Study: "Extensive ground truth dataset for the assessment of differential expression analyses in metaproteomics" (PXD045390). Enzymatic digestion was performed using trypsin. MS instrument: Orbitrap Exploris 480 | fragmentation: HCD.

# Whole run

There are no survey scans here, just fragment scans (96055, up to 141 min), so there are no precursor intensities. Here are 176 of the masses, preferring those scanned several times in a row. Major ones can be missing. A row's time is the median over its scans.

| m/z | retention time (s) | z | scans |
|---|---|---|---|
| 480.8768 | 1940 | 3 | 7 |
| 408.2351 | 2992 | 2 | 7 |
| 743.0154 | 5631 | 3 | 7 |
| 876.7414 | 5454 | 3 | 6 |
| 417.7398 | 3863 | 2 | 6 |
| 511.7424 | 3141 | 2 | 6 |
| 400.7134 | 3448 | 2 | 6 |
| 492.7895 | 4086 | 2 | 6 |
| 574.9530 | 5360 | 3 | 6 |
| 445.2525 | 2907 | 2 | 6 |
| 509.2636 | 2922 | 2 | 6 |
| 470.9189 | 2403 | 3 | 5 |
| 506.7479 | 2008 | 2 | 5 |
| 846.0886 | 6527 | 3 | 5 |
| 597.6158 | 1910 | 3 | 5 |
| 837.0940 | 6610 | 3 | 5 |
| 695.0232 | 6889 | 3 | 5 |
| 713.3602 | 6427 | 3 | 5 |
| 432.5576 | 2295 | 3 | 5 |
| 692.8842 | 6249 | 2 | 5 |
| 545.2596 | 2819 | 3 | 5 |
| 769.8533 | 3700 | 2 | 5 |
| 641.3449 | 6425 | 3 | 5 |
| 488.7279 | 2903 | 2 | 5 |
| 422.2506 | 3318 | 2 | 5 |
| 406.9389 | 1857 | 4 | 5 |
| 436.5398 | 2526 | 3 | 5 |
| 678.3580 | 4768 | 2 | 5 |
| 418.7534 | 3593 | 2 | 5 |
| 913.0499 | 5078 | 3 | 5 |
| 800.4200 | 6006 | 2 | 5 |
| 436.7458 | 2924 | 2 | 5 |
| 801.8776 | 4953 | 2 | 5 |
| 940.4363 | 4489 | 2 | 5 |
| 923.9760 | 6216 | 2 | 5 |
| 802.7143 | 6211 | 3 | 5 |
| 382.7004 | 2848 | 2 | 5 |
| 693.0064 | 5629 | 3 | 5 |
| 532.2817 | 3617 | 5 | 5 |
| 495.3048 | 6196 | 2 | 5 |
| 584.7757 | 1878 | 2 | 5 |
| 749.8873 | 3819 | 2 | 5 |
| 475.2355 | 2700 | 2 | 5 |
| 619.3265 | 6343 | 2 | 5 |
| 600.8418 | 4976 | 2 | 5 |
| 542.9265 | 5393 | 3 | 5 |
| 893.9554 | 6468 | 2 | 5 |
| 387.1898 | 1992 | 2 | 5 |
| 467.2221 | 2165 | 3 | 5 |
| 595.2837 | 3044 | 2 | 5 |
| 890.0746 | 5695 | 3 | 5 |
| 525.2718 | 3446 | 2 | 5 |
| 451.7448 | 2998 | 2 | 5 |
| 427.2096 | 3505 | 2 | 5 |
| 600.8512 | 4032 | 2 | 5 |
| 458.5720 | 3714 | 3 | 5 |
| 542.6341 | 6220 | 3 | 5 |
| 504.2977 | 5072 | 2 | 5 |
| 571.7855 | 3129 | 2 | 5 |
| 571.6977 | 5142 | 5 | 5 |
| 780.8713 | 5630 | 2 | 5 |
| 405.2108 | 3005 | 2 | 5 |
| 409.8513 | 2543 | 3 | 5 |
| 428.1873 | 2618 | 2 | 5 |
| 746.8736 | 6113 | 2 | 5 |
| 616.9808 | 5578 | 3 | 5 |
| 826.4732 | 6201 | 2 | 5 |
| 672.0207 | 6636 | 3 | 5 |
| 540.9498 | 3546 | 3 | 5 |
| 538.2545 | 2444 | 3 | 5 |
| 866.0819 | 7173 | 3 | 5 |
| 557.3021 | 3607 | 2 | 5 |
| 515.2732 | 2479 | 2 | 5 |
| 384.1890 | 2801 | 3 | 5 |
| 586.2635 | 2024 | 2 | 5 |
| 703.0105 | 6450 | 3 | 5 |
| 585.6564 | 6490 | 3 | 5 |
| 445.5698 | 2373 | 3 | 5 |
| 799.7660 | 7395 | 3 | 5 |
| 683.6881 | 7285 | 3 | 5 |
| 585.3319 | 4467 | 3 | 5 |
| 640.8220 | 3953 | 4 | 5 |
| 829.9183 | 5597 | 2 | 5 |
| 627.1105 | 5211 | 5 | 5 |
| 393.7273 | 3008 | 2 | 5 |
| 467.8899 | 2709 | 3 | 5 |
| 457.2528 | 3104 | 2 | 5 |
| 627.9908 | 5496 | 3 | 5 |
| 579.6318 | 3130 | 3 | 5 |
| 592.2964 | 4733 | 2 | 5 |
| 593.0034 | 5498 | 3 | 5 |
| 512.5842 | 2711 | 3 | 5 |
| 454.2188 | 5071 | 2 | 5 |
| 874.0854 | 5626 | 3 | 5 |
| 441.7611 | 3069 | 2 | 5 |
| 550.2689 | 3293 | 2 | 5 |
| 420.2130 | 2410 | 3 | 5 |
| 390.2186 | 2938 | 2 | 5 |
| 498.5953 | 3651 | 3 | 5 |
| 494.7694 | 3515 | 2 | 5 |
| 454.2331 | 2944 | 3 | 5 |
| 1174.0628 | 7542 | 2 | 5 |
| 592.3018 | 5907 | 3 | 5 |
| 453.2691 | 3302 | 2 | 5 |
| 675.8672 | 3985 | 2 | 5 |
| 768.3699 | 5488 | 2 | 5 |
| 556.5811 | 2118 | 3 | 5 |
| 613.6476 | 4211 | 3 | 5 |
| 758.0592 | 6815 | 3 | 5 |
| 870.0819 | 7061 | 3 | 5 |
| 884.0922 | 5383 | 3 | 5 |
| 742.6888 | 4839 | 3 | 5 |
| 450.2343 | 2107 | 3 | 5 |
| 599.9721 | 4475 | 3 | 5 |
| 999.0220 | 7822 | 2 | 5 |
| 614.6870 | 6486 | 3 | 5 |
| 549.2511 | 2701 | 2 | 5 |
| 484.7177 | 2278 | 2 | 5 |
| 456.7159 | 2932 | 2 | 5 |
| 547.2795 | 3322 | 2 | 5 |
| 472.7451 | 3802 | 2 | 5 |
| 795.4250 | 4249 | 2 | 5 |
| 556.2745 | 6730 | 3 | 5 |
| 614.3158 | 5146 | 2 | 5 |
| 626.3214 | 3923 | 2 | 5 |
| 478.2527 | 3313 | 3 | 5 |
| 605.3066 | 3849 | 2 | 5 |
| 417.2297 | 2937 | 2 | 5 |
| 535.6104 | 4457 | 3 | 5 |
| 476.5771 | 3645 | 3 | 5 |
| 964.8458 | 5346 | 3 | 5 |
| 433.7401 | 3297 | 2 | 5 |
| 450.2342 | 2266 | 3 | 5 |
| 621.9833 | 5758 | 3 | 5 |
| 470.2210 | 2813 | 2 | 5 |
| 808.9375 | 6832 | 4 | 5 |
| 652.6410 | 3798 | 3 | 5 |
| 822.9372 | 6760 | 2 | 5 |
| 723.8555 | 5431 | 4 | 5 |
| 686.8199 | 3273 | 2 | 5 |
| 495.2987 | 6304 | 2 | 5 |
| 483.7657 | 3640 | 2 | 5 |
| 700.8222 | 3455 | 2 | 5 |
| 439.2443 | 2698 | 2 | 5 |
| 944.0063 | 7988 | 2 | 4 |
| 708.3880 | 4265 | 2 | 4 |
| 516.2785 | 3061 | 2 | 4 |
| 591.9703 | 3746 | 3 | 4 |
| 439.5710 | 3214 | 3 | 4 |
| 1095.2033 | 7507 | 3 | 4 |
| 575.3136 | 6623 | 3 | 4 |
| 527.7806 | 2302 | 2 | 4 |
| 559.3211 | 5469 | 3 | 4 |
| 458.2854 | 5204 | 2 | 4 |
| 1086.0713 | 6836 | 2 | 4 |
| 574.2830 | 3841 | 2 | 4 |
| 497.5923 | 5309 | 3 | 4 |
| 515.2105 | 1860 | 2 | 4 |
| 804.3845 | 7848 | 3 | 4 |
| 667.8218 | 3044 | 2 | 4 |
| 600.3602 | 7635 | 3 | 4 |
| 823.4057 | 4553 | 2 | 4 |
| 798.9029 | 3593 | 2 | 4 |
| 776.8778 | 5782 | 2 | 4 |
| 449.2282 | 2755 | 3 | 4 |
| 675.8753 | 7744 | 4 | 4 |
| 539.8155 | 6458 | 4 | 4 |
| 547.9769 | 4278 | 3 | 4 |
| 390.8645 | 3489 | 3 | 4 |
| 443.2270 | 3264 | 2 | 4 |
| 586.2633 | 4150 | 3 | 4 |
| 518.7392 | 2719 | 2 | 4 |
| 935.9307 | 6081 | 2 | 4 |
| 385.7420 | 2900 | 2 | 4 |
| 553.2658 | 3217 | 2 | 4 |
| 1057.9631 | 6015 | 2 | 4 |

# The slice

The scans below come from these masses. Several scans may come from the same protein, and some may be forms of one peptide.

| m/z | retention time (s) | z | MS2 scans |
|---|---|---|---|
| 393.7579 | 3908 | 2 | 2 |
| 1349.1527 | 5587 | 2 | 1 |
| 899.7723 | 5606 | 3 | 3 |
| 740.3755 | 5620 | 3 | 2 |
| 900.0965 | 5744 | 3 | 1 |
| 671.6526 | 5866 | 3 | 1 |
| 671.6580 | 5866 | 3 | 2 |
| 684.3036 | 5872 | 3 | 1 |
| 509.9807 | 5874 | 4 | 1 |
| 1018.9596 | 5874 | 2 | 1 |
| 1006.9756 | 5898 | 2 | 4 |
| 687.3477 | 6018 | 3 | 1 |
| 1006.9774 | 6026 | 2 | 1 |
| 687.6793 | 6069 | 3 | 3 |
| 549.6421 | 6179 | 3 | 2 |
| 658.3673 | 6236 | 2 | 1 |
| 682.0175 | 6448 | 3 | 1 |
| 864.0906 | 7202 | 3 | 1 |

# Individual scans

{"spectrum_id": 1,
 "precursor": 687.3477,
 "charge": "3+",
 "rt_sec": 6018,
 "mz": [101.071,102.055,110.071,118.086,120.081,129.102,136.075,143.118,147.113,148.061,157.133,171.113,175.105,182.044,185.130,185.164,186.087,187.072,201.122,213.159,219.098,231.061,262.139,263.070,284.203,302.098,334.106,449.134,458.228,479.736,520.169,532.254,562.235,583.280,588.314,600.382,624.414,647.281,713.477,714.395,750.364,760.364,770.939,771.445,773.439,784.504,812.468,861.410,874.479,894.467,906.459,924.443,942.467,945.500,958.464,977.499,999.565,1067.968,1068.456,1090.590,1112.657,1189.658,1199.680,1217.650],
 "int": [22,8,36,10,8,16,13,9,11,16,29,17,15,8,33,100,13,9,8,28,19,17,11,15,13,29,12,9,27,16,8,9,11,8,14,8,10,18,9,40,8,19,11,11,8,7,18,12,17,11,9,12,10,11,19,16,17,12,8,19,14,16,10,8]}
Peak assignments:
y_1 +K 147.113
y_5 588.314
y_7 +GK 773.439
y_8 +T 874.479
y_11 +TEI 1217.650
y_13(2+) +PL 714.395
y_14(2+) +L 770.939
b_2 +AD 187.072
b_3 +M[Oxidation] 334.106
b_4 +D 449.134
b_5 +A 520.169
y_1-H2O 129.102
imm. E 102.055
y_14(2+) M+1 771.445
Peptide candidates:
1) ADM[Oxidation]DALPLTEITGKPWASK	strong, 90%
Probably co-isolated: AIVLARPYDLSGV, charge 2, m/z 687.39; its peaks: y_1 118.086, b_2 185.130, y_3 262.139, b_6 624.414, y_7 750.364, y_9 977.499, b_9 999.565, y_10 1090.590, y_11 1189.658, b_11 1199.680

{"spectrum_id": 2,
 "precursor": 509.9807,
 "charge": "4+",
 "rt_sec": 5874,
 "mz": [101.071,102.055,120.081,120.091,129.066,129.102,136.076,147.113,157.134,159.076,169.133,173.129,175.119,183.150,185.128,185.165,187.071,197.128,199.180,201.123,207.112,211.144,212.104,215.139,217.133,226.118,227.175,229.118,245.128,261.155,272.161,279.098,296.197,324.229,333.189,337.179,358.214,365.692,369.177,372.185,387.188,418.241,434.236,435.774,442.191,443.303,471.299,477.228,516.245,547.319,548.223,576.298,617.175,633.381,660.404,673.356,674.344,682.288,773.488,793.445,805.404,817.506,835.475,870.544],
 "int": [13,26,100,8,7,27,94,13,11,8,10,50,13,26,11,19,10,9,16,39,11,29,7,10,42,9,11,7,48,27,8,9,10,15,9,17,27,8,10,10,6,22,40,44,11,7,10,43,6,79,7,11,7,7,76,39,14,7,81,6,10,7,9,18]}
Peak assignments:
y_1 +K 147.113
y_2 +N 261.155
y_4 +SE 477.228
y_5 +V 576.298
y_6 +P 673.356
y_6(2+) 337.179
y_8(2+) +GE[Cation:Al] 442.191
b_2 +IS 201.123
b_8 805.404
y_1-H2O 129.102
y_3-H2O 372.185
b_3-H2O 296.197
a_2 173.129
int SLEG 387.188
imm. E 102.055
imm. F 120.081
imm. Y 136.076
Peptide candidates:
1) ISLEGFTGAYDGEPVSENK with an aluminium ion in place of three protons (+23.958 Da) (unlocalised)	weak, 40%

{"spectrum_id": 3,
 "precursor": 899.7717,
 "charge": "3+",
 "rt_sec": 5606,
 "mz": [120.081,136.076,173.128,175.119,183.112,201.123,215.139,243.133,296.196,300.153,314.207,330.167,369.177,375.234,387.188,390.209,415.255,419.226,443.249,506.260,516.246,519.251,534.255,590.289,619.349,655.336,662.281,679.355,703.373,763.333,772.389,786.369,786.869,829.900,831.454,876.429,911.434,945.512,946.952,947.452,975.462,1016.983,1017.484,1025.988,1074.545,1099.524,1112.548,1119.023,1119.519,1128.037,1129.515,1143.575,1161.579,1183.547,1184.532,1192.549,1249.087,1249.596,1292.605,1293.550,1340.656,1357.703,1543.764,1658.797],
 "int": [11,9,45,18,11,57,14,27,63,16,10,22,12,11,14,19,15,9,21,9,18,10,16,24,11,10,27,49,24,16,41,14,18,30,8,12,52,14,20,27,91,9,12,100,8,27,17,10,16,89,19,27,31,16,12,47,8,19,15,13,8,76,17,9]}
Peak assignments:
y_1 +R 175.119
y_3 +SQ 390.209
y_4 +E 519.251
y_5 +A 590.289
y_6 +L 703.373
y_8 +NK 945.512
y_9 +E 1074.545
y_10 +S 1161.579
y_12 +PV 1357.703
y_12(2+) 679.355
y_14 +GE 1543.764
y_14(2+) 772.389
y_15 +D 1658.797
y_15(2+) 829.900
y_16(2+) +Y 911.434
y_17(2+) +A 946.952
y_18(2+) +G 975.462
y_19(2+) +T 1025.988
y_20(2+) +F 1099.524
y_21(2+) +G 1128.037
y_22(2+) +E 1192.549
y_23(2+) +L 1249.087
y_24(2+) +S 1292.605
b_2 +IS 201.123
b_3 +L 314.207
b_4 +E 443.249
y_10-H2O 1143.575
y_19-H2O(2+) 1016.983
y_19-NH3(2+) 1017.484
y_21-H2O(2+) 1119.023
y_21-NH3(2+) 1119.519
y_22-H2O(2+) 1183.547
b_2-H2O 183.112
b_3-H2O 296.196
a_2 173.128
a_4 415.255
int LE-CO 215.139
int LE 243.133
int LEG 300.153
int SLE 330.167
int SLEG 387.188
int PVSENK 655.336
imm. F 120.081
imm. Y 136.076
y_17(2+) M+1 947.452
y_23(2+) M+1 1249.596
Peptide candidates:
1) ISLEGFTGAYDGEPVSENKLAESQR	very strong, 99%

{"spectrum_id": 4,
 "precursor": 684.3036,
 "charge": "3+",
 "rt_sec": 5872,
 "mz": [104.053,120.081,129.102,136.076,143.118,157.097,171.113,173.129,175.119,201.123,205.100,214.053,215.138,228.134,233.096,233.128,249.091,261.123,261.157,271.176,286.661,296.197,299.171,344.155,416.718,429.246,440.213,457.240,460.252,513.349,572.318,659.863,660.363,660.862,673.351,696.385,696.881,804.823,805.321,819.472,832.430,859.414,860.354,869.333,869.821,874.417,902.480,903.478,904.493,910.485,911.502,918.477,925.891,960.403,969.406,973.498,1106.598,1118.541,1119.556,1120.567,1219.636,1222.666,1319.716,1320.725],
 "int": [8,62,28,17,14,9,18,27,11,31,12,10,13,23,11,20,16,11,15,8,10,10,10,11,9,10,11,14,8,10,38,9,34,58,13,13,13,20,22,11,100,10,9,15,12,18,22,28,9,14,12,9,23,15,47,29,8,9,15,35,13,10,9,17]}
Peak assignments:
y_2 +NK 261.157
y_6 673.351
y_8 +GE 859.414
y_15(2+) 804.823
y_17(2+) +LE 925.891
y_18(2+) +S 969.406
b_2 +IS 201.123
y_1-H2O 129.102
y_18-H2O(2+) 960.403
b_3-H2O 296.197
a_2 173.129
imm. F 120.081
imm. Y 136.076
y_15(2+) M+1 805.321
Peptide candidates:
1) ISLEGFTGAYDGEPVSENK and a calcium ion in place of two protons (+37.947 Da), position not fixed by the fragments	weak, 40%

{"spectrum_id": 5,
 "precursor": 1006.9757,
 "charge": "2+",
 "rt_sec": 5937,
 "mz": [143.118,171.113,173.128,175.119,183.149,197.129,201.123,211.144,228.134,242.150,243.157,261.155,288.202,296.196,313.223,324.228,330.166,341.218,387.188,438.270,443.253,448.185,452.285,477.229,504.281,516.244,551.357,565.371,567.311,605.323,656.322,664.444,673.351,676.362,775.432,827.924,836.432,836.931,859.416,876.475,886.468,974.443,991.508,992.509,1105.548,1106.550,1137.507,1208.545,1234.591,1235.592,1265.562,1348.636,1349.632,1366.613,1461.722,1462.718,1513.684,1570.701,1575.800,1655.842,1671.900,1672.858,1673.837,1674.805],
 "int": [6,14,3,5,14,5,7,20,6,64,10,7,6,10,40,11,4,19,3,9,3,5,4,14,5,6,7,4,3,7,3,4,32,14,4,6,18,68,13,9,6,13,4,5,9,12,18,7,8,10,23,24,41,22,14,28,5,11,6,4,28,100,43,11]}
Relative to scan 3, the neutral mass is about 684.36 Da lighter. The peaks in common include that scan's b_2 and b_4. Moved by the same mass: that scan's y_8 to 261.155 (y_2 here), y_10 to 477.229 (y_4 here), y_12 to 673.351 (y_6 here), y_14 to 859.416 (y_8 here), y_15 to 974.443 (y_9 here).
Peak assignments:
y_2 +NK 261.155
y_4 +SE 477.229
y_6 +PV 673.351
y_8 +GE 859.416
y_9 +D 974.443
y_10 +Y 1137.507
y_11 +A 1208.545
y_12 +G 1265.562
y_13 +T 1366.613
y_14 +F 1513.684
y_15 +G 1570.701
b_2 +IS 201.123
b_4 +LE 443.253
y_6-NH3 656.322
b_3-H2O 296.196
a_2 173.128
int SLE 330.166
int SLEG 387.188
Peptide candidates:
1) ISLEGFTGAYDGEPVSENK	very strong, 99%
Probably co-isolated: IGAVPIINENDTVATSEIR, charge 2, m/z 1006.54; its peaks: b_2 171.113, y_1 175.119, b_3 242.150, y_2 288.202, b_4 341.218, b_5 438.270, y_4 504.281, b_6 551.357, y_5 605.323, b_7 664.444, y_6 676.362, y_7 775.432, y_8 876.475, y_9 991.508, y_10 1105.548, y_11 1234.591, y_12 1348.636, y_13 1461.722

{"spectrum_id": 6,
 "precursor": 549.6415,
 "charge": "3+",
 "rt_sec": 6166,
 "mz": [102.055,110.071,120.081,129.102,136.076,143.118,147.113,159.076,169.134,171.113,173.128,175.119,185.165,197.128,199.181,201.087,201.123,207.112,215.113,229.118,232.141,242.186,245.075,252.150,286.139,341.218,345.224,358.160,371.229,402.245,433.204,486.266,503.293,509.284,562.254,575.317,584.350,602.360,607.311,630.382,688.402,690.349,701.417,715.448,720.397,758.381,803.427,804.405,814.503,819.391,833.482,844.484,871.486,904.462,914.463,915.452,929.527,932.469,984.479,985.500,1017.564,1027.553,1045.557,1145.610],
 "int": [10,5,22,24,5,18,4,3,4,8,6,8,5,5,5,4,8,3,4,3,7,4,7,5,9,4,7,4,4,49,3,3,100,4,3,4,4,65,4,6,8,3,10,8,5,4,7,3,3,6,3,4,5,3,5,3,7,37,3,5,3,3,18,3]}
Peak assignments:
y_1 +R 175.119
y_2 +G 232.141
y_3 +I 345.224
y_4 +G 402.245
y_5 +T 503.293
y_5(2+) 252.150
y_6 +V 602.360
y_7 +I 715.448
y_8 +E 844.484
b_2 +LK 242.186
b_3 +E 371.229
b_5 +FG 575.317
b_6 +I 688.402
b_7 +D 803.427
b_8 +E 932.469
b_9 +I 1045.557
y_2-NH3 215.113
y_5-NH3 486.266
y_6-H2O 584.350
b_8-H2O 914.463
b_8-NH3 915.452
b_9-H2O 1027.553
a_9 1017.564
int GI-CO 143.118
int TG 159.076
int GI 171.113
int VT-CO 173.128
int VT 201.123
int ID 229.118
int DE 245.075
int GID 286.139
int IDE 358.160
int FGID 433.204
imm. E 102.055
imm. F 120.081
Peptide candidates:
1) LKEFGIDEIVTGIGR	strong, 95%

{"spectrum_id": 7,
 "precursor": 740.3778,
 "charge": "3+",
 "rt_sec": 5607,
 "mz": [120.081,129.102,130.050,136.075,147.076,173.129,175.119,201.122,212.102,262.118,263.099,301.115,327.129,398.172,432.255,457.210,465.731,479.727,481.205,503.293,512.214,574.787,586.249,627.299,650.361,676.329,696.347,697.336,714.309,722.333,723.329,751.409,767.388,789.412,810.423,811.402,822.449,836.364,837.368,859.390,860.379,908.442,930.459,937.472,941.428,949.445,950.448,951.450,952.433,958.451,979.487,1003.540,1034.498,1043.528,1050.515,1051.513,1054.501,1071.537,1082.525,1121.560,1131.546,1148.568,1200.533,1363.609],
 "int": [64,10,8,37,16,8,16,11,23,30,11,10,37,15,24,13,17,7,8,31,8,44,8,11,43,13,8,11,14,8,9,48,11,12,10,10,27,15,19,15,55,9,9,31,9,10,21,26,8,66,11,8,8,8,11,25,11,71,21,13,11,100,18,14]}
Peak assignments:
y_1 +R 175.119
y_4 +GTV 432.255
y_5 +A 503.293
y_6 +F 650.361
y_7 +T 751.409
y_8 +A 822.449
y_9 +D 937.472
y_10 +N 1051.513
y_11 +P 1148.568
y_11(2+) 574.787
y_19(2+) 979.487
b_2 +FN 262.118
b_8 859.390
b_9 +V 958.451
b_9(2+) 479.727
b_10 +I 1071.537
y_10-NH3 1034.498
y_11-NH3 1131.546
b_9-NH3 941.428
b_10-NH3 1054.501
a_9 930.459
int TV-CO 173.129
int TV 201.122
int PN 212.102
int NDA 301.115
int PND 327.129
imm. F 120.081
Peptide candidates:
1) FNAGFAHNVIPNDATFAGTVR	strong, 90%

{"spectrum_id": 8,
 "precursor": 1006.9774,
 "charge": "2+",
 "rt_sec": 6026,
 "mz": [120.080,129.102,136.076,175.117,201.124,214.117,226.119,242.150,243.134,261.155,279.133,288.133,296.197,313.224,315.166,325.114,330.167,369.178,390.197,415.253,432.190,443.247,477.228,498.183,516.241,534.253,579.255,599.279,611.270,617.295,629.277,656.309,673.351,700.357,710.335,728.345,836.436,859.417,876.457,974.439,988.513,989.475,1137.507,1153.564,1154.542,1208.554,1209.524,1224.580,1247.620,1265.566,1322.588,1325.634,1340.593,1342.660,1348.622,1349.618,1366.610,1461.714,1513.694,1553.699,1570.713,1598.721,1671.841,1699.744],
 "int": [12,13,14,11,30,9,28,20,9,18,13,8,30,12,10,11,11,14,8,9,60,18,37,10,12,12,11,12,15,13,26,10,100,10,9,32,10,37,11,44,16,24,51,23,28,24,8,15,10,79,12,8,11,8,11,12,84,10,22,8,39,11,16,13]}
The same precursor as scan 5. Shared peaks include scan 5's y_8, y_9, y_10, y_11, y_12, y_13, y_14 and y_15.
Peak assignments:
y_2 +NK 261.155
y_3 +E 390.197
y_4 +S 477.228
y_6 +PV 673.351
y_8 +GE 859.417
y_9 +D 974.439
y_10 +Y 1137.507
y_11 +A 1208.554
y_12 +G 1265.566
y_13 +T 1366.610
y_14 +F 1513.694
y_15 +G 1570.713
y_16 +E 1699.744
b_2 +IS 201.124
b_4 +LE 443.247
b_9 876.457
b_11 +YD 1154.542
b_13 +GE 1340.593
y_1-H2O 129.102
y_13-H2O 1348.622
y_15-NH3 1553.699
b_3-H2O 296.197
b_13-H2O 1322.588
a_4 415.253
int LE 243.134
int SLE 330.167
imm. F 120.080
imm. Y 136.076
y_13-H2O M+1 1349.618
Peptide candidates:
1) ISLEGFTGAYDGEPVSENK	very strong, 99%

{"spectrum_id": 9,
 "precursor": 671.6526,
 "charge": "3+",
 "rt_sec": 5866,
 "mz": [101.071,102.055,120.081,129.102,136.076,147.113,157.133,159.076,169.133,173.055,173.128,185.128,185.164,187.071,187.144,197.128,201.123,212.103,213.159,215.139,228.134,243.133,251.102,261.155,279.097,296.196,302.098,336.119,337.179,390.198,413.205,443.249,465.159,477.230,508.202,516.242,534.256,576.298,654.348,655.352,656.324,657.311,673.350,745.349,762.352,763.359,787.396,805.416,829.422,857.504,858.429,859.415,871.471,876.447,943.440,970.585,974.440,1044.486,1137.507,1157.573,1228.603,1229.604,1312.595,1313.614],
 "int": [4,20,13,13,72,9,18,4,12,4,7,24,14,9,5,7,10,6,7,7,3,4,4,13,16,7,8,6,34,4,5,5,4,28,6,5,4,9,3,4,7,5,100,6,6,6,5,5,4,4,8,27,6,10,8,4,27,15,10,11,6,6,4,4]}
Same neutral mass as scan 5, in a different charge state. The peaks in common include that scan's b_2, b_4, y_2, y_4, y_6, y_8, y_9 and y_10.
Peak assignments:
y_1 +K 147.113
y_2 +N 261.155
y_3 +E 390.198
y_4 +S 477.230
y_5 +V 576.298
y_6 +P 673.350
y_6(2+) 337.179
y_8 +GE 859.415
y_9 +D 974.440
y_10 +Y 1137.507
b_2 +IS 201.123
b_4 +LE 443.249
b_9 876.447
y_1-H2O 129.102
y_6-NH3 656.324
b_3-H2O 296.196
b_8-H2O 787.396
b_9-H2O 858.429
a_2 173.128
int TG 159.076
int PV-CO 169.133
int DG 173.055
int EG 187.071
int PV 197.128
int LE-CO 215.139
int LE 243.133
int YD-CO 251.102
int YD 279.097
int DGE 302.098
int YDG 336.119
int EPVS 413.205
int YDGE 465.159
imm. E 102.055
imm. F 120.081
imm. Y 136.076
Peptide candidates:
1) ISLEGFTGAYDGEPVSENK	very strong, 99%

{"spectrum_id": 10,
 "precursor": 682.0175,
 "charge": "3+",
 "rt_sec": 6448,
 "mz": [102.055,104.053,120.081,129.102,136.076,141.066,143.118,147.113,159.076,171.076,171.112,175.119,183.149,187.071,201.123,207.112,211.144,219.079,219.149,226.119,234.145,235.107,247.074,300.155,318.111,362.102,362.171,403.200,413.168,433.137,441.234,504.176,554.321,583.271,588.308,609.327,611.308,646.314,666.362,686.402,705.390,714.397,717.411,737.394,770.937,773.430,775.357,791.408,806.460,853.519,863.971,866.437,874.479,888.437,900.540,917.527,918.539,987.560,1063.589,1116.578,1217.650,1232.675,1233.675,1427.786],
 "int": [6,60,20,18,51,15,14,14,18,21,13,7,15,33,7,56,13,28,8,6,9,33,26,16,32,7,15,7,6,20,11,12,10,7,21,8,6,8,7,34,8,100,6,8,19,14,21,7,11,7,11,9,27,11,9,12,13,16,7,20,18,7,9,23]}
Relative to scan 1, the neutral mass is about 15.99 Da lighter. Shared peaks include that scan's b_2, y_1, y_5, y_7, y_8, y_11, y_13(2+) and y_14(2+). Moved by the same mass: that scan's b_3 to 318.111, b_4 to 433.137, b_5 to 504.176.
Peak assignments:
y_1 +K 147.113
y_2 +S 234.145
y_5 +PWA 588.308
y_7 +GK 773.430
y_8 +T 874.479
y_9 +I 987.560
y_11 +TE 1217.650
y_11(2+) 609.327
y_13 +PL 1427.786
y_13(2+) 714.397
y_14(2+) +L 770.937
y_15(2+) +A 806.460
y_16(2+) +D 863.971
b_2 +AD 187.071
b_3 +M 318.111
b_4 +D 433.137
b_5 +A 504.176
y_1-H2O 129.102
y_13-H2O(2+) 705.390
a_2 159.076
int LP-CO 183.149
int LP 211.144
int DM-CO 219.079
int DM 247.074
int DAL 300.155
int DMD 362.102
int PLTE 441.234
int PLTEI 554.321
imm. E 102.055
imm. M 104.053
Peptide candidates:
1) ADMDALPLTEITGKPWASK	very strong, 99%

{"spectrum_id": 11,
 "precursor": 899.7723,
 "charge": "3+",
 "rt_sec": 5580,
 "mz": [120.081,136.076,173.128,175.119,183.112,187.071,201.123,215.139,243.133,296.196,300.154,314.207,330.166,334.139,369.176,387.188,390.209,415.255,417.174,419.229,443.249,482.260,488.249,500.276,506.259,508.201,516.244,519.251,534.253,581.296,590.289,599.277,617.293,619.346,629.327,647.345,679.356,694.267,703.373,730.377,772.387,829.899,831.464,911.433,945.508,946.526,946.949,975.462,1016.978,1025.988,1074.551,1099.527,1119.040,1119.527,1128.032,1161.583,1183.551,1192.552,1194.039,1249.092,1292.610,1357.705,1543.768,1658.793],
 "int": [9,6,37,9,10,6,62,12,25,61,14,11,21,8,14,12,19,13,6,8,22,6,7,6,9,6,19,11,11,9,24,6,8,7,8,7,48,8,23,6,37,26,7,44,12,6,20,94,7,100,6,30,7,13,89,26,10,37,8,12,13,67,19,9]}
Same precursor as scan 3 and at about the same time. The peaks in common include scan 3's y_17(2+), y_18(2+), y_19(2+), y_20(2+), y_21(2+), y_22(2+), y_23(2+) and y_24(2+).
Peak assignments:
y_1 +R 175.119
y_3 +SQ 390.209
y_4 +E 519.251
y_5 +A 590.289
y_6 +L 703.373
y_7 +K 831.464
y_8 +N 945.508
y_9 +E 1074.551
y_10 +S 1161.583
y_10(2+) 581.296
y_12 +PV 1357.705
y_12(2+) 679.356
y_14 +GE 1543.768
y_14(2+) 772.387
y_15 +D 1658.793
y_15(2+) 829.899
y_16(2+) +Y 911.433
y_17(2+) +A 946.949
y_18(2+) +G 975.462
y_19(2+) +T 1025.988
y_20(2+) +F 1099.527
y_21(2+) +G 1128.032
y_22(2+) +E 1192.552
y_23(2+) +L 1249.092
y_24(2+) +S 1292.610
b_2 +IS 201.123
b_3 +L 314.207
b_4 +E 443.249
b_5 +G 500.276
b_6 +F 647.345
y_19-H2O(2+) 1016.978
y_21-NH3(2+) 1119.527
y_22-H2O(2+) 1183.551
b_2-H2O 183.112
b_3-H2O 296.196
b_5-H2O 482.260
b_6-H2O 629.327
b_7-H2O 730.377
a_2 173.128
a_4 415.255
a_6 619.346
int EG 187.071
int LE-CO 215.139
int LE 243.133
int LEG 300.154
int SLE 330.166
int EGF 334.139
int SLEG 387.188
imm. F 120.081
imm. Y 136.076
Peptide candidates:
1) ISLEGFTGAYDGEPVSENKLAESQR	very strong, 99%

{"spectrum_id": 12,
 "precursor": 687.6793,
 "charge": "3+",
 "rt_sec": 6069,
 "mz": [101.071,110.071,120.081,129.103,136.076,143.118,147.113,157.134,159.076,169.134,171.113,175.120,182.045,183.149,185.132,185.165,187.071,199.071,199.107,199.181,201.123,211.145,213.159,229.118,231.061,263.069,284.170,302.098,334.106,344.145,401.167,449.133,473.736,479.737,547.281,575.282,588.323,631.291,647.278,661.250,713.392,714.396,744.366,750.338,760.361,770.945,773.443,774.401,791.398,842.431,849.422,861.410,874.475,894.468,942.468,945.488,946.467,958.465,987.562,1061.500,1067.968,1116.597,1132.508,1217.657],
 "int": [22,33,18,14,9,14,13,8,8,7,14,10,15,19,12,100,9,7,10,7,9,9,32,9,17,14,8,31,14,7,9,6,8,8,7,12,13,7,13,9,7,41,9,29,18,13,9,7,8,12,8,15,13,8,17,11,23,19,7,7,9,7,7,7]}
Peak assignments:
y_1 +K 147.113
y_5 588.323
y_8 +TGK 874.475
y_9 +I 987.562
y_10 +E 1116.597
y_11 +T 1217.657
y_13(2+) +PL 714.396
y_14(2+) +L 770.945
b_2 +AD 187.071
b_3 +M[Oxidation] 334.106
b_4 +D 449.133
y_1-H2O 129.103
a_2 159.076
Peptide candidates:
1) ADM[Oxidation]DALPLTEITGKPWASK at M+1	strong, 90%

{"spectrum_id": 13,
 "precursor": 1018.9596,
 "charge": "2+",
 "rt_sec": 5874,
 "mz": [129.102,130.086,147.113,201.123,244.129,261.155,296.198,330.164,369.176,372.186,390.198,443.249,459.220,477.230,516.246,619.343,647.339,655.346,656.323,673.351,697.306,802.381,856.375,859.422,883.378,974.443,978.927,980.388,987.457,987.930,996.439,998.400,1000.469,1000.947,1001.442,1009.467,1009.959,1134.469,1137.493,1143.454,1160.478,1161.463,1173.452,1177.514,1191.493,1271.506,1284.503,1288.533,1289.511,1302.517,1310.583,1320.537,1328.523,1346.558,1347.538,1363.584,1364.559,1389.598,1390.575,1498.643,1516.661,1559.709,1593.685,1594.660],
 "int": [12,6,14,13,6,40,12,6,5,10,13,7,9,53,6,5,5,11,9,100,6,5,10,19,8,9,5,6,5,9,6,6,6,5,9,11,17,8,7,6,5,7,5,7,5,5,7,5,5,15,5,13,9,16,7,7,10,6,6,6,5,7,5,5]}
Compared with scan 8, the neutral mass is about 23.96 Da heavier. Recurring here: that scan's b_2, b_4, y_2, y_3, y_4, y_6 and y_8. Shifted by that mass: that scan's b_13 to 1364.559, y_9 to 998.400, y_10 to 1161.463, y_12 to 1289.511, y_13 to 1390.575.
Peak assignments:
y_1 +K 147.113
y_2 +N 261.155
y_3 +E 390.198
y_4 +S 477.230
y_6 +PV 673.351
y_8 +GE 859.422
y_9 +D[Cation:Al] 998.400
y_10 +Y 1161.463
y_12 +GA 1289.511
y_13 +T 1390.575
y_15 +GF 1594.660
b_2 +IS 201.123
b_4 +LE 443.249
b_6 +GF 647.339
b_13 1364.559
y_1-H2O 129.102
y_1-NH3 130.086
y_2-NH3 244.129
y_3-H2O 372.186
y_4-H2O 459.220
y_6-H2O 655.346
y_6-NH3 656.323
y_9-H2O 980.388
y_10-H2O 1143.454
y_12-H2O 1271.506
b_3-H2O 296.198
b_11-H2O 1160.478
b_13-H2O 1346.558
a_6 619.343
int SLE 330.164
Peptide candidates:
1) ISLEGFTGAYDGEPVSENK plus an aluminium ion in place of three protons (+23.958 Da), site not determined	strong, 90%

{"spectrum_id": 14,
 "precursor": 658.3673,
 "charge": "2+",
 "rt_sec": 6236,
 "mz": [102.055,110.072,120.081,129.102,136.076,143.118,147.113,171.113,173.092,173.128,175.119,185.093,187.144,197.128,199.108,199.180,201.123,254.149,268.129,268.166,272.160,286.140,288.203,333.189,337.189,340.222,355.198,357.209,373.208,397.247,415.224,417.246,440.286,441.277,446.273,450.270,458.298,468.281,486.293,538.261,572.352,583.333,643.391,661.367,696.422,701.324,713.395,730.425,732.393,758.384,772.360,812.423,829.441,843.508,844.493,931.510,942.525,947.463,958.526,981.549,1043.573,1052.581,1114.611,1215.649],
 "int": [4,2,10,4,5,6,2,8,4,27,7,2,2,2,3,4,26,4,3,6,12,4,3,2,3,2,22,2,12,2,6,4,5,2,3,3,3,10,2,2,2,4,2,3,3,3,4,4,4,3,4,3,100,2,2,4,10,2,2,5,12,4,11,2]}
Peak assignments: none
Peptide candidates: none found
Some peaks fit a peptide that may have been co-isolated: SLATLPSLDELR, charge 2, m/z 657.87; its peaks: y_1 175.119, b_2 201.123, b_3 272.160, y_2 288.203, b_4 373.208, y_3 417.246, b_5 486.293, y_6 732.393, y_7 829.441, y_8 942.525, y_9 1043.573, y_10 1114.611

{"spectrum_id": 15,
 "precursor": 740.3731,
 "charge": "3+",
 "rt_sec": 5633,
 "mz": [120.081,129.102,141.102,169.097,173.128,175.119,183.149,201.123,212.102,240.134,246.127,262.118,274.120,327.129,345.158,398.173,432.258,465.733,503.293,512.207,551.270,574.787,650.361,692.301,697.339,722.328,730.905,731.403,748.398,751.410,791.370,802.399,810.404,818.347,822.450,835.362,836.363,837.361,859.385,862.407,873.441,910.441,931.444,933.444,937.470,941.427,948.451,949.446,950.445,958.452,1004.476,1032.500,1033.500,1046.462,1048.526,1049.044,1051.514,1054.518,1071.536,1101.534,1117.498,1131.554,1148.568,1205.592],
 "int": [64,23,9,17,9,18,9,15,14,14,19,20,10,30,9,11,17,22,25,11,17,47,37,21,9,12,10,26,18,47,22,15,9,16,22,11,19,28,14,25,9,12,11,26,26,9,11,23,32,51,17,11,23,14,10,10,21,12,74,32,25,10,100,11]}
Same precursor as scan 7 and at about the same time. Shared peaks include scan 7's y_5, y_6, y_7, y_8, y_9, y_10, y_11 and y_11(2+).
Peak assignments:
y_1 +R 175.119
y_4 +GTV 432.258
y_5 +A 503.293
y_6 +F 650.361
y_7 +T 751.410
y_8 +A 822.450
y_9 +D 937.470
y_10 +N 1051.514
y_11 +P 1148.568
y_11(2+) 574.787
b_2 +FN 262.118
b_8 859.385
b_9 +V 958.452
b_10 +I 1071.536
y_10-H2O 1033.500
b_9-NH3 941.427
b_10-NH3 1054.518
int TV-CO 173.128
int TV 201.123
int PN 212.102
int PND 327.129
imm. F 120.081
Peptide candidates:
1) FNAGFAHNVIPNDATFAGTVR	very strong, 99%
Probably co-isolated: AHYALM[Oxidation]DIDAPAAAVQEMER, charge 3, m/z 740.01; its peaks: y_5 692.301, y_6 791.370, b_7 818.347, y_7 862.407, y_8 933.444, y_9 1004.476, b_9 1046.462, y_10 1101.534, b_10 1117.498

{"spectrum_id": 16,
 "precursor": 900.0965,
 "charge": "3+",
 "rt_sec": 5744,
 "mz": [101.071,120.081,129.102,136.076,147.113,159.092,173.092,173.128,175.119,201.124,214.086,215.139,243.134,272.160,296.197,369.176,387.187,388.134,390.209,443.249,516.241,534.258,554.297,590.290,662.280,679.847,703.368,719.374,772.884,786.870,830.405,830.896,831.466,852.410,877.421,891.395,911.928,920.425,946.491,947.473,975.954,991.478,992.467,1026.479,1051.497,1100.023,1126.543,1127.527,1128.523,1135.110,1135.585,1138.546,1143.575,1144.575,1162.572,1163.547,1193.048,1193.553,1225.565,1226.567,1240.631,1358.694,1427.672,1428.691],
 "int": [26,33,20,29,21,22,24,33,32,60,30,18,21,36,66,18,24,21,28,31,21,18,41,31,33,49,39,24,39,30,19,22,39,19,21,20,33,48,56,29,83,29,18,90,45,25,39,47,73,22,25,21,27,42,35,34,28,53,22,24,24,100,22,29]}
Relative to scan 11, this peptide measures about 0.97 Da heavier. Recurring here: scan 11's b_2, b_4, y_1, y_3, y_5, y_6 and y_7. Moved by the same mass, divided by the ion's charge: that scan's y_8 to 946.491, y_10 to 1162.572, y_12 to 1358.694, y_12(2+) to 679.847, y_14(2+) to 772.884.
Peak assignments:
y_1 +R 175.119
y_3 +SQ 390.209
y_5 +AE 590.290
y_6 +L 703.368
y_7 +K 831.466
y_8 +N[Deamidated] 946.491
y_10 +SE 1162.572
y_12 +PV 1358.694
y_12(2+) 679.847
y_14(2+) +GE 772.884
y_15(2+) +D 830.405
y_16(2+) +Y 911.928
y_18(2+) +GA 975.954
y_19(2+) +T 1026.479
y_20(2+) +F 1100.023
y_21(2+) +G 1128.523
y_22(2+) +E 1193.048
b_2 +IS 201.124
b_4 +LE 443.249
y_10-H2O 1144.575
b_3-H2O 296.197
b_12-H2O 1193.553
a_2 173.128
int LE-CO 215.139
int LE 243.134
int SLEG 387.187
imm. Q 101.071
imm. F 120.081
imm. Y 136.076
Peptide candidates:
1) ISLEGFTGAYDGEPVSEN[Deamidated]KLAESQR	very strong, 99%

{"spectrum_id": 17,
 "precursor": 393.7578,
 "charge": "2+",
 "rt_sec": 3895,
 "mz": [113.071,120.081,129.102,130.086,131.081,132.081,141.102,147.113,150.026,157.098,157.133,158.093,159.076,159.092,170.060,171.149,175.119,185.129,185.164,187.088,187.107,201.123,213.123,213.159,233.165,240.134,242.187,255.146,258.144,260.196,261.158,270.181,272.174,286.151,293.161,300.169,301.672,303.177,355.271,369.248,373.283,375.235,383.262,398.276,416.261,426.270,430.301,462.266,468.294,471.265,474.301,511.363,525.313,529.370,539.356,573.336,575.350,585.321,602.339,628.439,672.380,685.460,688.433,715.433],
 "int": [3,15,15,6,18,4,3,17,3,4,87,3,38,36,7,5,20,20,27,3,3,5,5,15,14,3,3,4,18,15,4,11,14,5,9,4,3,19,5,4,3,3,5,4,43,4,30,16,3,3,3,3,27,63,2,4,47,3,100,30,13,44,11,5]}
Peak assignments:
y_1 +K 147.113
y_2 +I 260.196
y_3 +L 373.283
y_4 +G 430.301
y_5 +V 529.370
y_6 +V 628.439
y_7 +G 685.460
b_2 +TG 159.076
b_3 +V 258.144
y_1-H2O 129.102
y_1-NH3 130.086
y_2-H2O 242.187
y_3-H2O 355.271
b_3-H2O 240.134
a_2 131.081
int VGL 270.181
int VVGL 369.248
int VGLI 383.262
Peptide candidates:
1) TGVVGLIK	very strong, 99%

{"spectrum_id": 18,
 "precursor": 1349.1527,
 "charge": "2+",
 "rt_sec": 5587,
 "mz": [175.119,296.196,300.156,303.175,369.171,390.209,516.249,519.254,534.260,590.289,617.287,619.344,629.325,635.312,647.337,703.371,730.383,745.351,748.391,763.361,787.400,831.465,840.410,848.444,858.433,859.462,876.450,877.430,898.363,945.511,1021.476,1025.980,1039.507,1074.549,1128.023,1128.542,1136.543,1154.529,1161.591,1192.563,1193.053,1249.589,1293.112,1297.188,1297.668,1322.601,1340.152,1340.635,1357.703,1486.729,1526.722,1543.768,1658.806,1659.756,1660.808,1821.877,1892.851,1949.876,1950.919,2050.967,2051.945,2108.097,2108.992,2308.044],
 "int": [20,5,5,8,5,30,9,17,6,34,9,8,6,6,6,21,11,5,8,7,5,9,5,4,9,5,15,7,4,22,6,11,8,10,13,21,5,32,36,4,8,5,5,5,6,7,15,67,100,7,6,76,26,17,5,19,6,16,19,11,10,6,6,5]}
The same neutral mass as scan 3, in a different charge state and at about the same time. Shared peaks include scan 3's y_9, y_10, y_12, y_14, y_15, y_19(2+), y_21(2+) and y_22(2+).
Peak assignments:
y_1 +R 175.119
y_2 +Q 303.175
y_3 +S 390.209
y_4 +E 519.254
y_5 +A 590.289
y_6 +L 703.371
y_7 +K 831.465
y_8 +N 945.511
y_9 +E 1074.549
y_10 +S 1161.591
y_12 +PV 1357.703
y_13 +E 1486.729
y_14 +G 1543.768
y_15 +D 1658.806
y_16 +Y 1821.877
y_19 +TGA 2050.967
y_19(2+) 1025.980
y_21(2+) +GF 1128.023
y_22(2+) +E 1192.563
b_6 647.337
b_7 +T 748.391
b_9 +GA 876.450
b_10 +Y 1039.507
b_11 +D 1154.529
y_14-NH3 1526.722
b_3-H2O 296.196
b_6-H2O 629.325
b_7-H2O 730.383
b_8-H2O 787.400
b_9-H2O 858.433
b_11-H2O 1136.543
b_13-H2O 1322.601
a_6 619.344
p-H2O(2+) 1340.152
p-NH3(2+) 1340.635
int LEG 300.156
Peptide candidates:
1) ISLEGFTGAYDGEPVSENKLAESQR	very strong, 99%

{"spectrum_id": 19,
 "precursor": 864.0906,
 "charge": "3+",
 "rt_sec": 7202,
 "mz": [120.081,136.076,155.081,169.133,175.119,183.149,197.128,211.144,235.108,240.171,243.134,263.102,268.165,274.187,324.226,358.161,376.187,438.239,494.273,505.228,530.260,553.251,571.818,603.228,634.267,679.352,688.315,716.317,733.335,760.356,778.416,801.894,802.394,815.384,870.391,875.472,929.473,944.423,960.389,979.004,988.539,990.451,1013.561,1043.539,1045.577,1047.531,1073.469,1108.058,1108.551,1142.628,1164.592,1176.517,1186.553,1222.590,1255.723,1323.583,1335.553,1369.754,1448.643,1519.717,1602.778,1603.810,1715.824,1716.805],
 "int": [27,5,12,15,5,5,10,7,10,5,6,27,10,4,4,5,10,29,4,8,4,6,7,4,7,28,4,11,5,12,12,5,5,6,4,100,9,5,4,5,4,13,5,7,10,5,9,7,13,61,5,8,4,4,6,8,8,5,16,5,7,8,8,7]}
Peak assignments:
y_1 +R 175.119
y_4 +FAT 494.273
y_6 +GQ 679.352
y_7 +V 778.416
y_8 +P 875.472
y_8(2+) 438.239
y_9 +L 988.539
y_10 +G 1045.577
y_11 +P 1142.628
y_11(2+) 571.818
y_12 +L 1255.723
y_13 +N 1369.754
y_17(2+) 929.473
y_18(2+) +V 979.004
y_19(2+) +E 1043.539
y_20(2+) +E 1108.058
y_21(2+) +I 1164.592
b_2 +FD 263.102
b_3 +I 376.187
b_4 +E 505.228
b_5 +E 634.267
b_6 +V 733.335
b_11 1335.553
b_12 +L 1448.643
b_15 +PGL 1715.824
b_12-NH3(2+) 716.317
a_2 235.108
int PG 155.081
int PV-CO 169.133
int LP-CO 183.149
int PV 197.128
int LP 211.144
int IE 243.134
int LPG 268.165
int DIE 358.161
imm. F 120.081
imm. Y 136.076
y_20(2+) M+1 1108.551
Peptide candidates:
1) FDIEEVYGMHNLPGLPVGQFATR	strong, 90%

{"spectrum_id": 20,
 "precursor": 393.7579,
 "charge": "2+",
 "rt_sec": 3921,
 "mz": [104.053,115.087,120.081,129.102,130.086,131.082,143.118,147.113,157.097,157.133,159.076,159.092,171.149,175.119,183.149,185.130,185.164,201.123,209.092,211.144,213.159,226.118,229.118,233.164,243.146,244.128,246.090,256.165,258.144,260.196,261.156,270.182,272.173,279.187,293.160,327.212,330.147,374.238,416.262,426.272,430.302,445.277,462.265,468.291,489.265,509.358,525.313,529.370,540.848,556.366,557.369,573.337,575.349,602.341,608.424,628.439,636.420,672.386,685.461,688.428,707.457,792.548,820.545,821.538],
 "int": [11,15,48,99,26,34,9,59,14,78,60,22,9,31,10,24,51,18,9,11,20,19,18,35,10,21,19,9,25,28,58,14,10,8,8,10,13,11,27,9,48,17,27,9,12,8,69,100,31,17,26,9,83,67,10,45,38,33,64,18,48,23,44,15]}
Same precursor as scan 17 and at about the same time. Shared peaks include that scan's b_2, b_3, y_1, y_2, y_4, y_5, y_6 and y_7.
Peak assignments:
y_1 +K 147.113
y_2 +I 260.196
y_4 +GL 430.302
y_5 +V 529.370
y_6 +V 628.439
y_7 +G 685.461
b_2 +TG 159.076
b_3 +V 258.144
y_1-H2O 129.102
y_1-NH3 130.086
a_2 131.082
int GVV 256.165
Peptide candidates:
1) TGVVGLIK	very strong, 99%
Probably co-isolated: VGLRPIVAINK, charge 3, m/z 393.92; its peaks: b_2 157.097, y_2 261.156, b_3 270.182, y_3 374.238, y_4 445.277, b_6 636.420

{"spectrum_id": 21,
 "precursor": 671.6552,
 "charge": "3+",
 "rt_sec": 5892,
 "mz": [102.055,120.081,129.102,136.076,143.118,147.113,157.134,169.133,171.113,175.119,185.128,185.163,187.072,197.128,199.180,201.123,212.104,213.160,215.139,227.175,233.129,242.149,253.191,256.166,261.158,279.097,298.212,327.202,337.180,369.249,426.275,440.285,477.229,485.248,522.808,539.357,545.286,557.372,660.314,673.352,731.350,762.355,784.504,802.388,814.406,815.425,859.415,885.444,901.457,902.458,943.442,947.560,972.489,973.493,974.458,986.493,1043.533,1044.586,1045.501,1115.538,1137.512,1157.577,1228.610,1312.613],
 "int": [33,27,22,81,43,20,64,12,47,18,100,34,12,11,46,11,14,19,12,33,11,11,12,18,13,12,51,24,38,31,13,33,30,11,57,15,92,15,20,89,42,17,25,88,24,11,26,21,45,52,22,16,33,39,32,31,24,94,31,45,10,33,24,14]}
The same neutral mass as scan 8, at another charge, but 2 min earlier. The peaks in common include that scan's b_2, y_2, y_4, y_6, y_8, y_9 and y_10.
Peak assignments:
y_1 +K 147.113
y_2 +N 261.158
y_4 +SE 477.229
y_6 +PV 673.352
y_6(2+) 337.180
y_7 +E 802.388
y_8 +G 859.415
y_9 +D 974.458
y_10 +Y 1137.512
b_2 +IS 201.123
y_1-H2O 129.102
imm. E 102.055
imm. F 120.081
imm. Y 136.076
Peptide candidates:
1) ISLEGFTGAYDGEPVSENK	very strong, 99%
Probably co-isolated: ALLAAVAADPLC[Carbamidomethyl]R, charge 2, m/z 670.87; its peaks: y_1 175.119, b_2 185.128, b_3 298.212, b_4 369.249, b_5 440.285, b_6 539.357, y_4 545.286, y_5 660.314, y_6 731.350, y_8 901.457, y_9 972.489, y_10 1043.533

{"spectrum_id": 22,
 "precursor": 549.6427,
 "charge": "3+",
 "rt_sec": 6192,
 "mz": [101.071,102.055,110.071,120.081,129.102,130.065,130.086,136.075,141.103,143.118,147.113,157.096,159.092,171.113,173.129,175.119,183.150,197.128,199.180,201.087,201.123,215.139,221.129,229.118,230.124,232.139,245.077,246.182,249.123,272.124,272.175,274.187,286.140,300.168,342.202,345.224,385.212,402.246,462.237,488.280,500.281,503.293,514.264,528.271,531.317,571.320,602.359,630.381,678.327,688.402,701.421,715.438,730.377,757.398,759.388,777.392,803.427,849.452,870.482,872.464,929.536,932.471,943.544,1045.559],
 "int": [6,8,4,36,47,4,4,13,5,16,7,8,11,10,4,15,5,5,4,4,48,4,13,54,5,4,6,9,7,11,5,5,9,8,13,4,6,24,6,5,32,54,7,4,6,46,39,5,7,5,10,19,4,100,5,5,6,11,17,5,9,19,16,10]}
The same precursor as scan 6 and at about the same time. The peaks in common include scan 6's b_9, y_1, y_2, y_3, y_4, y_5, y_6 and y_7.
Peak assignments:
y_1 +R 175.119
y_2 +G 232.139
y_3 +I 345.224
y_4 +G 402.246
y_5 +T 503.293
y_6 +V 602.359
y_7 +I 715.438
b_6 688.402
b_7 +D 803.427
b_8 +E 932.471
b_9 +I 1045.559
y_4-NH3 385.212
b_4-H2O 500.281
int GID 286.140
int EIV 342.202
int KEFG 462.237
imm. E 102.055
imm. F 120.081
Peptide candidates:
1) LKEFGIDEIVTGIGR	very strong, 98%

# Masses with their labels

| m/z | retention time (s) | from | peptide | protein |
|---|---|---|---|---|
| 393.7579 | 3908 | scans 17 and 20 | TGVVGLIK | Amidohydrolase (Q1MB34) |
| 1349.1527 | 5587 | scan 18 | ISLEGFTGAYDGEPVSENKLAESQR | Invasion-associated protein (Q1MGN9) |
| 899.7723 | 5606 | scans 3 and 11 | ISLEGFTGAYDGEPVSENKLAESQR | Invasion-associated protein (Q1MGN9) |
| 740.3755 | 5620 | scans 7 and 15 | FNAGFAHNVIPNDATFAGTVR | Amidohydrolase (Q1MB34) |
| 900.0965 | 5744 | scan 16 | ISLEGFTGAYDGEPVSEN[Deamidated]KLAESQR | Invasion-associated protein (Q1MGN9) |
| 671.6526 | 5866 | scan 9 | ISLEGFTGAYDGEPVSENK | Invasion-associated protein (Q1MGN9) |
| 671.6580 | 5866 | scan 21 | ISLEGFTGAYDGEPVSENK | Invasion-associated protein (Q1MGN9) |
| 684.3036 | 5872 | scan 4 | ISLEGFTGAYDGEPVSENK with a calcium ion in place of two protons (+37.947 Da) (unlocalised) (only a guess) | Invasion-associated protein (Q1MGN9), if the peptide is right |
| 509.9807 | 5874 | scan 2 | ISLEGFTGAYDGEPVSENK and an aluminium ion in place of three protons (+23.958 Da), position not fixed by the fragments (only a guess) | Invasion-associated protein (Q1MGN9), if the peptide is right |
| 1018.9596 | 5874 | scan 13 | ISLEGFTGAYDGEPVSENK + an aluminium ion in place of three protons (+23.958 Da) (site open) | Invasion-associated protein (Q1MGN9) |
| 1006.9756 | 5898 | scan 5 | ISLEGFTGAYDGEPVSENK | Invasion-associated protein (Q1MGN9) |
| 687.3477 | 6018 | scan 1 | ADM[Oxidation]DALPLTEITGKPWASK | Amidohydrolase (Q1MB34) |
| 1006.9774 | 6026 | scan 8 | ISLEGFTGAYDGEPVSENK | Invasion-associated protein (Q1MGN9) |
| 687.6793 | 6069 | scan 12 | ADM[Oxidation]DALPLTEITGKPWASK at M+1 | Amidohydrolase (Q1MB34) |
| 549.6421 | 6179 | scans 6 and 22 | LKEFGIDEIVTGIGR | Amidohydrolase (Q1MB34) |
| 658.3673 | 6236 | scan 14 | unknown | - |
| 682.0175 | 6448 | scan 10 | ADMDALPLTEITGKPWASK | Amidohydrolase (Q1MB34) |
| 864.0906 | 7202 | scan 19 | FDIEEVYGMHNLPGLPVGQFATR | Amidohydrolase (Q1MB34) |

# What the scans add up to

- Scans 1, 6, 7, 10, 12, 15, 17, 19, 20 and 22: 5 peptides of Amidohydrolase (RL4364, Q1MB34, Rhizobium johnstonii). These scans cover residues 42-64, 77-95, 155-177 and 240-260 of its 387 residues.
- Scans 3, 5, 8, 9, 11, 13, 16, 18 and 21: 2 peptides of Invasion-associated protein (RL2390, Q1MGN9, Rhizobium johnstonii). These scans cover residues 170-194 of its 221 residues. Scans 2 and 4 may belong here too.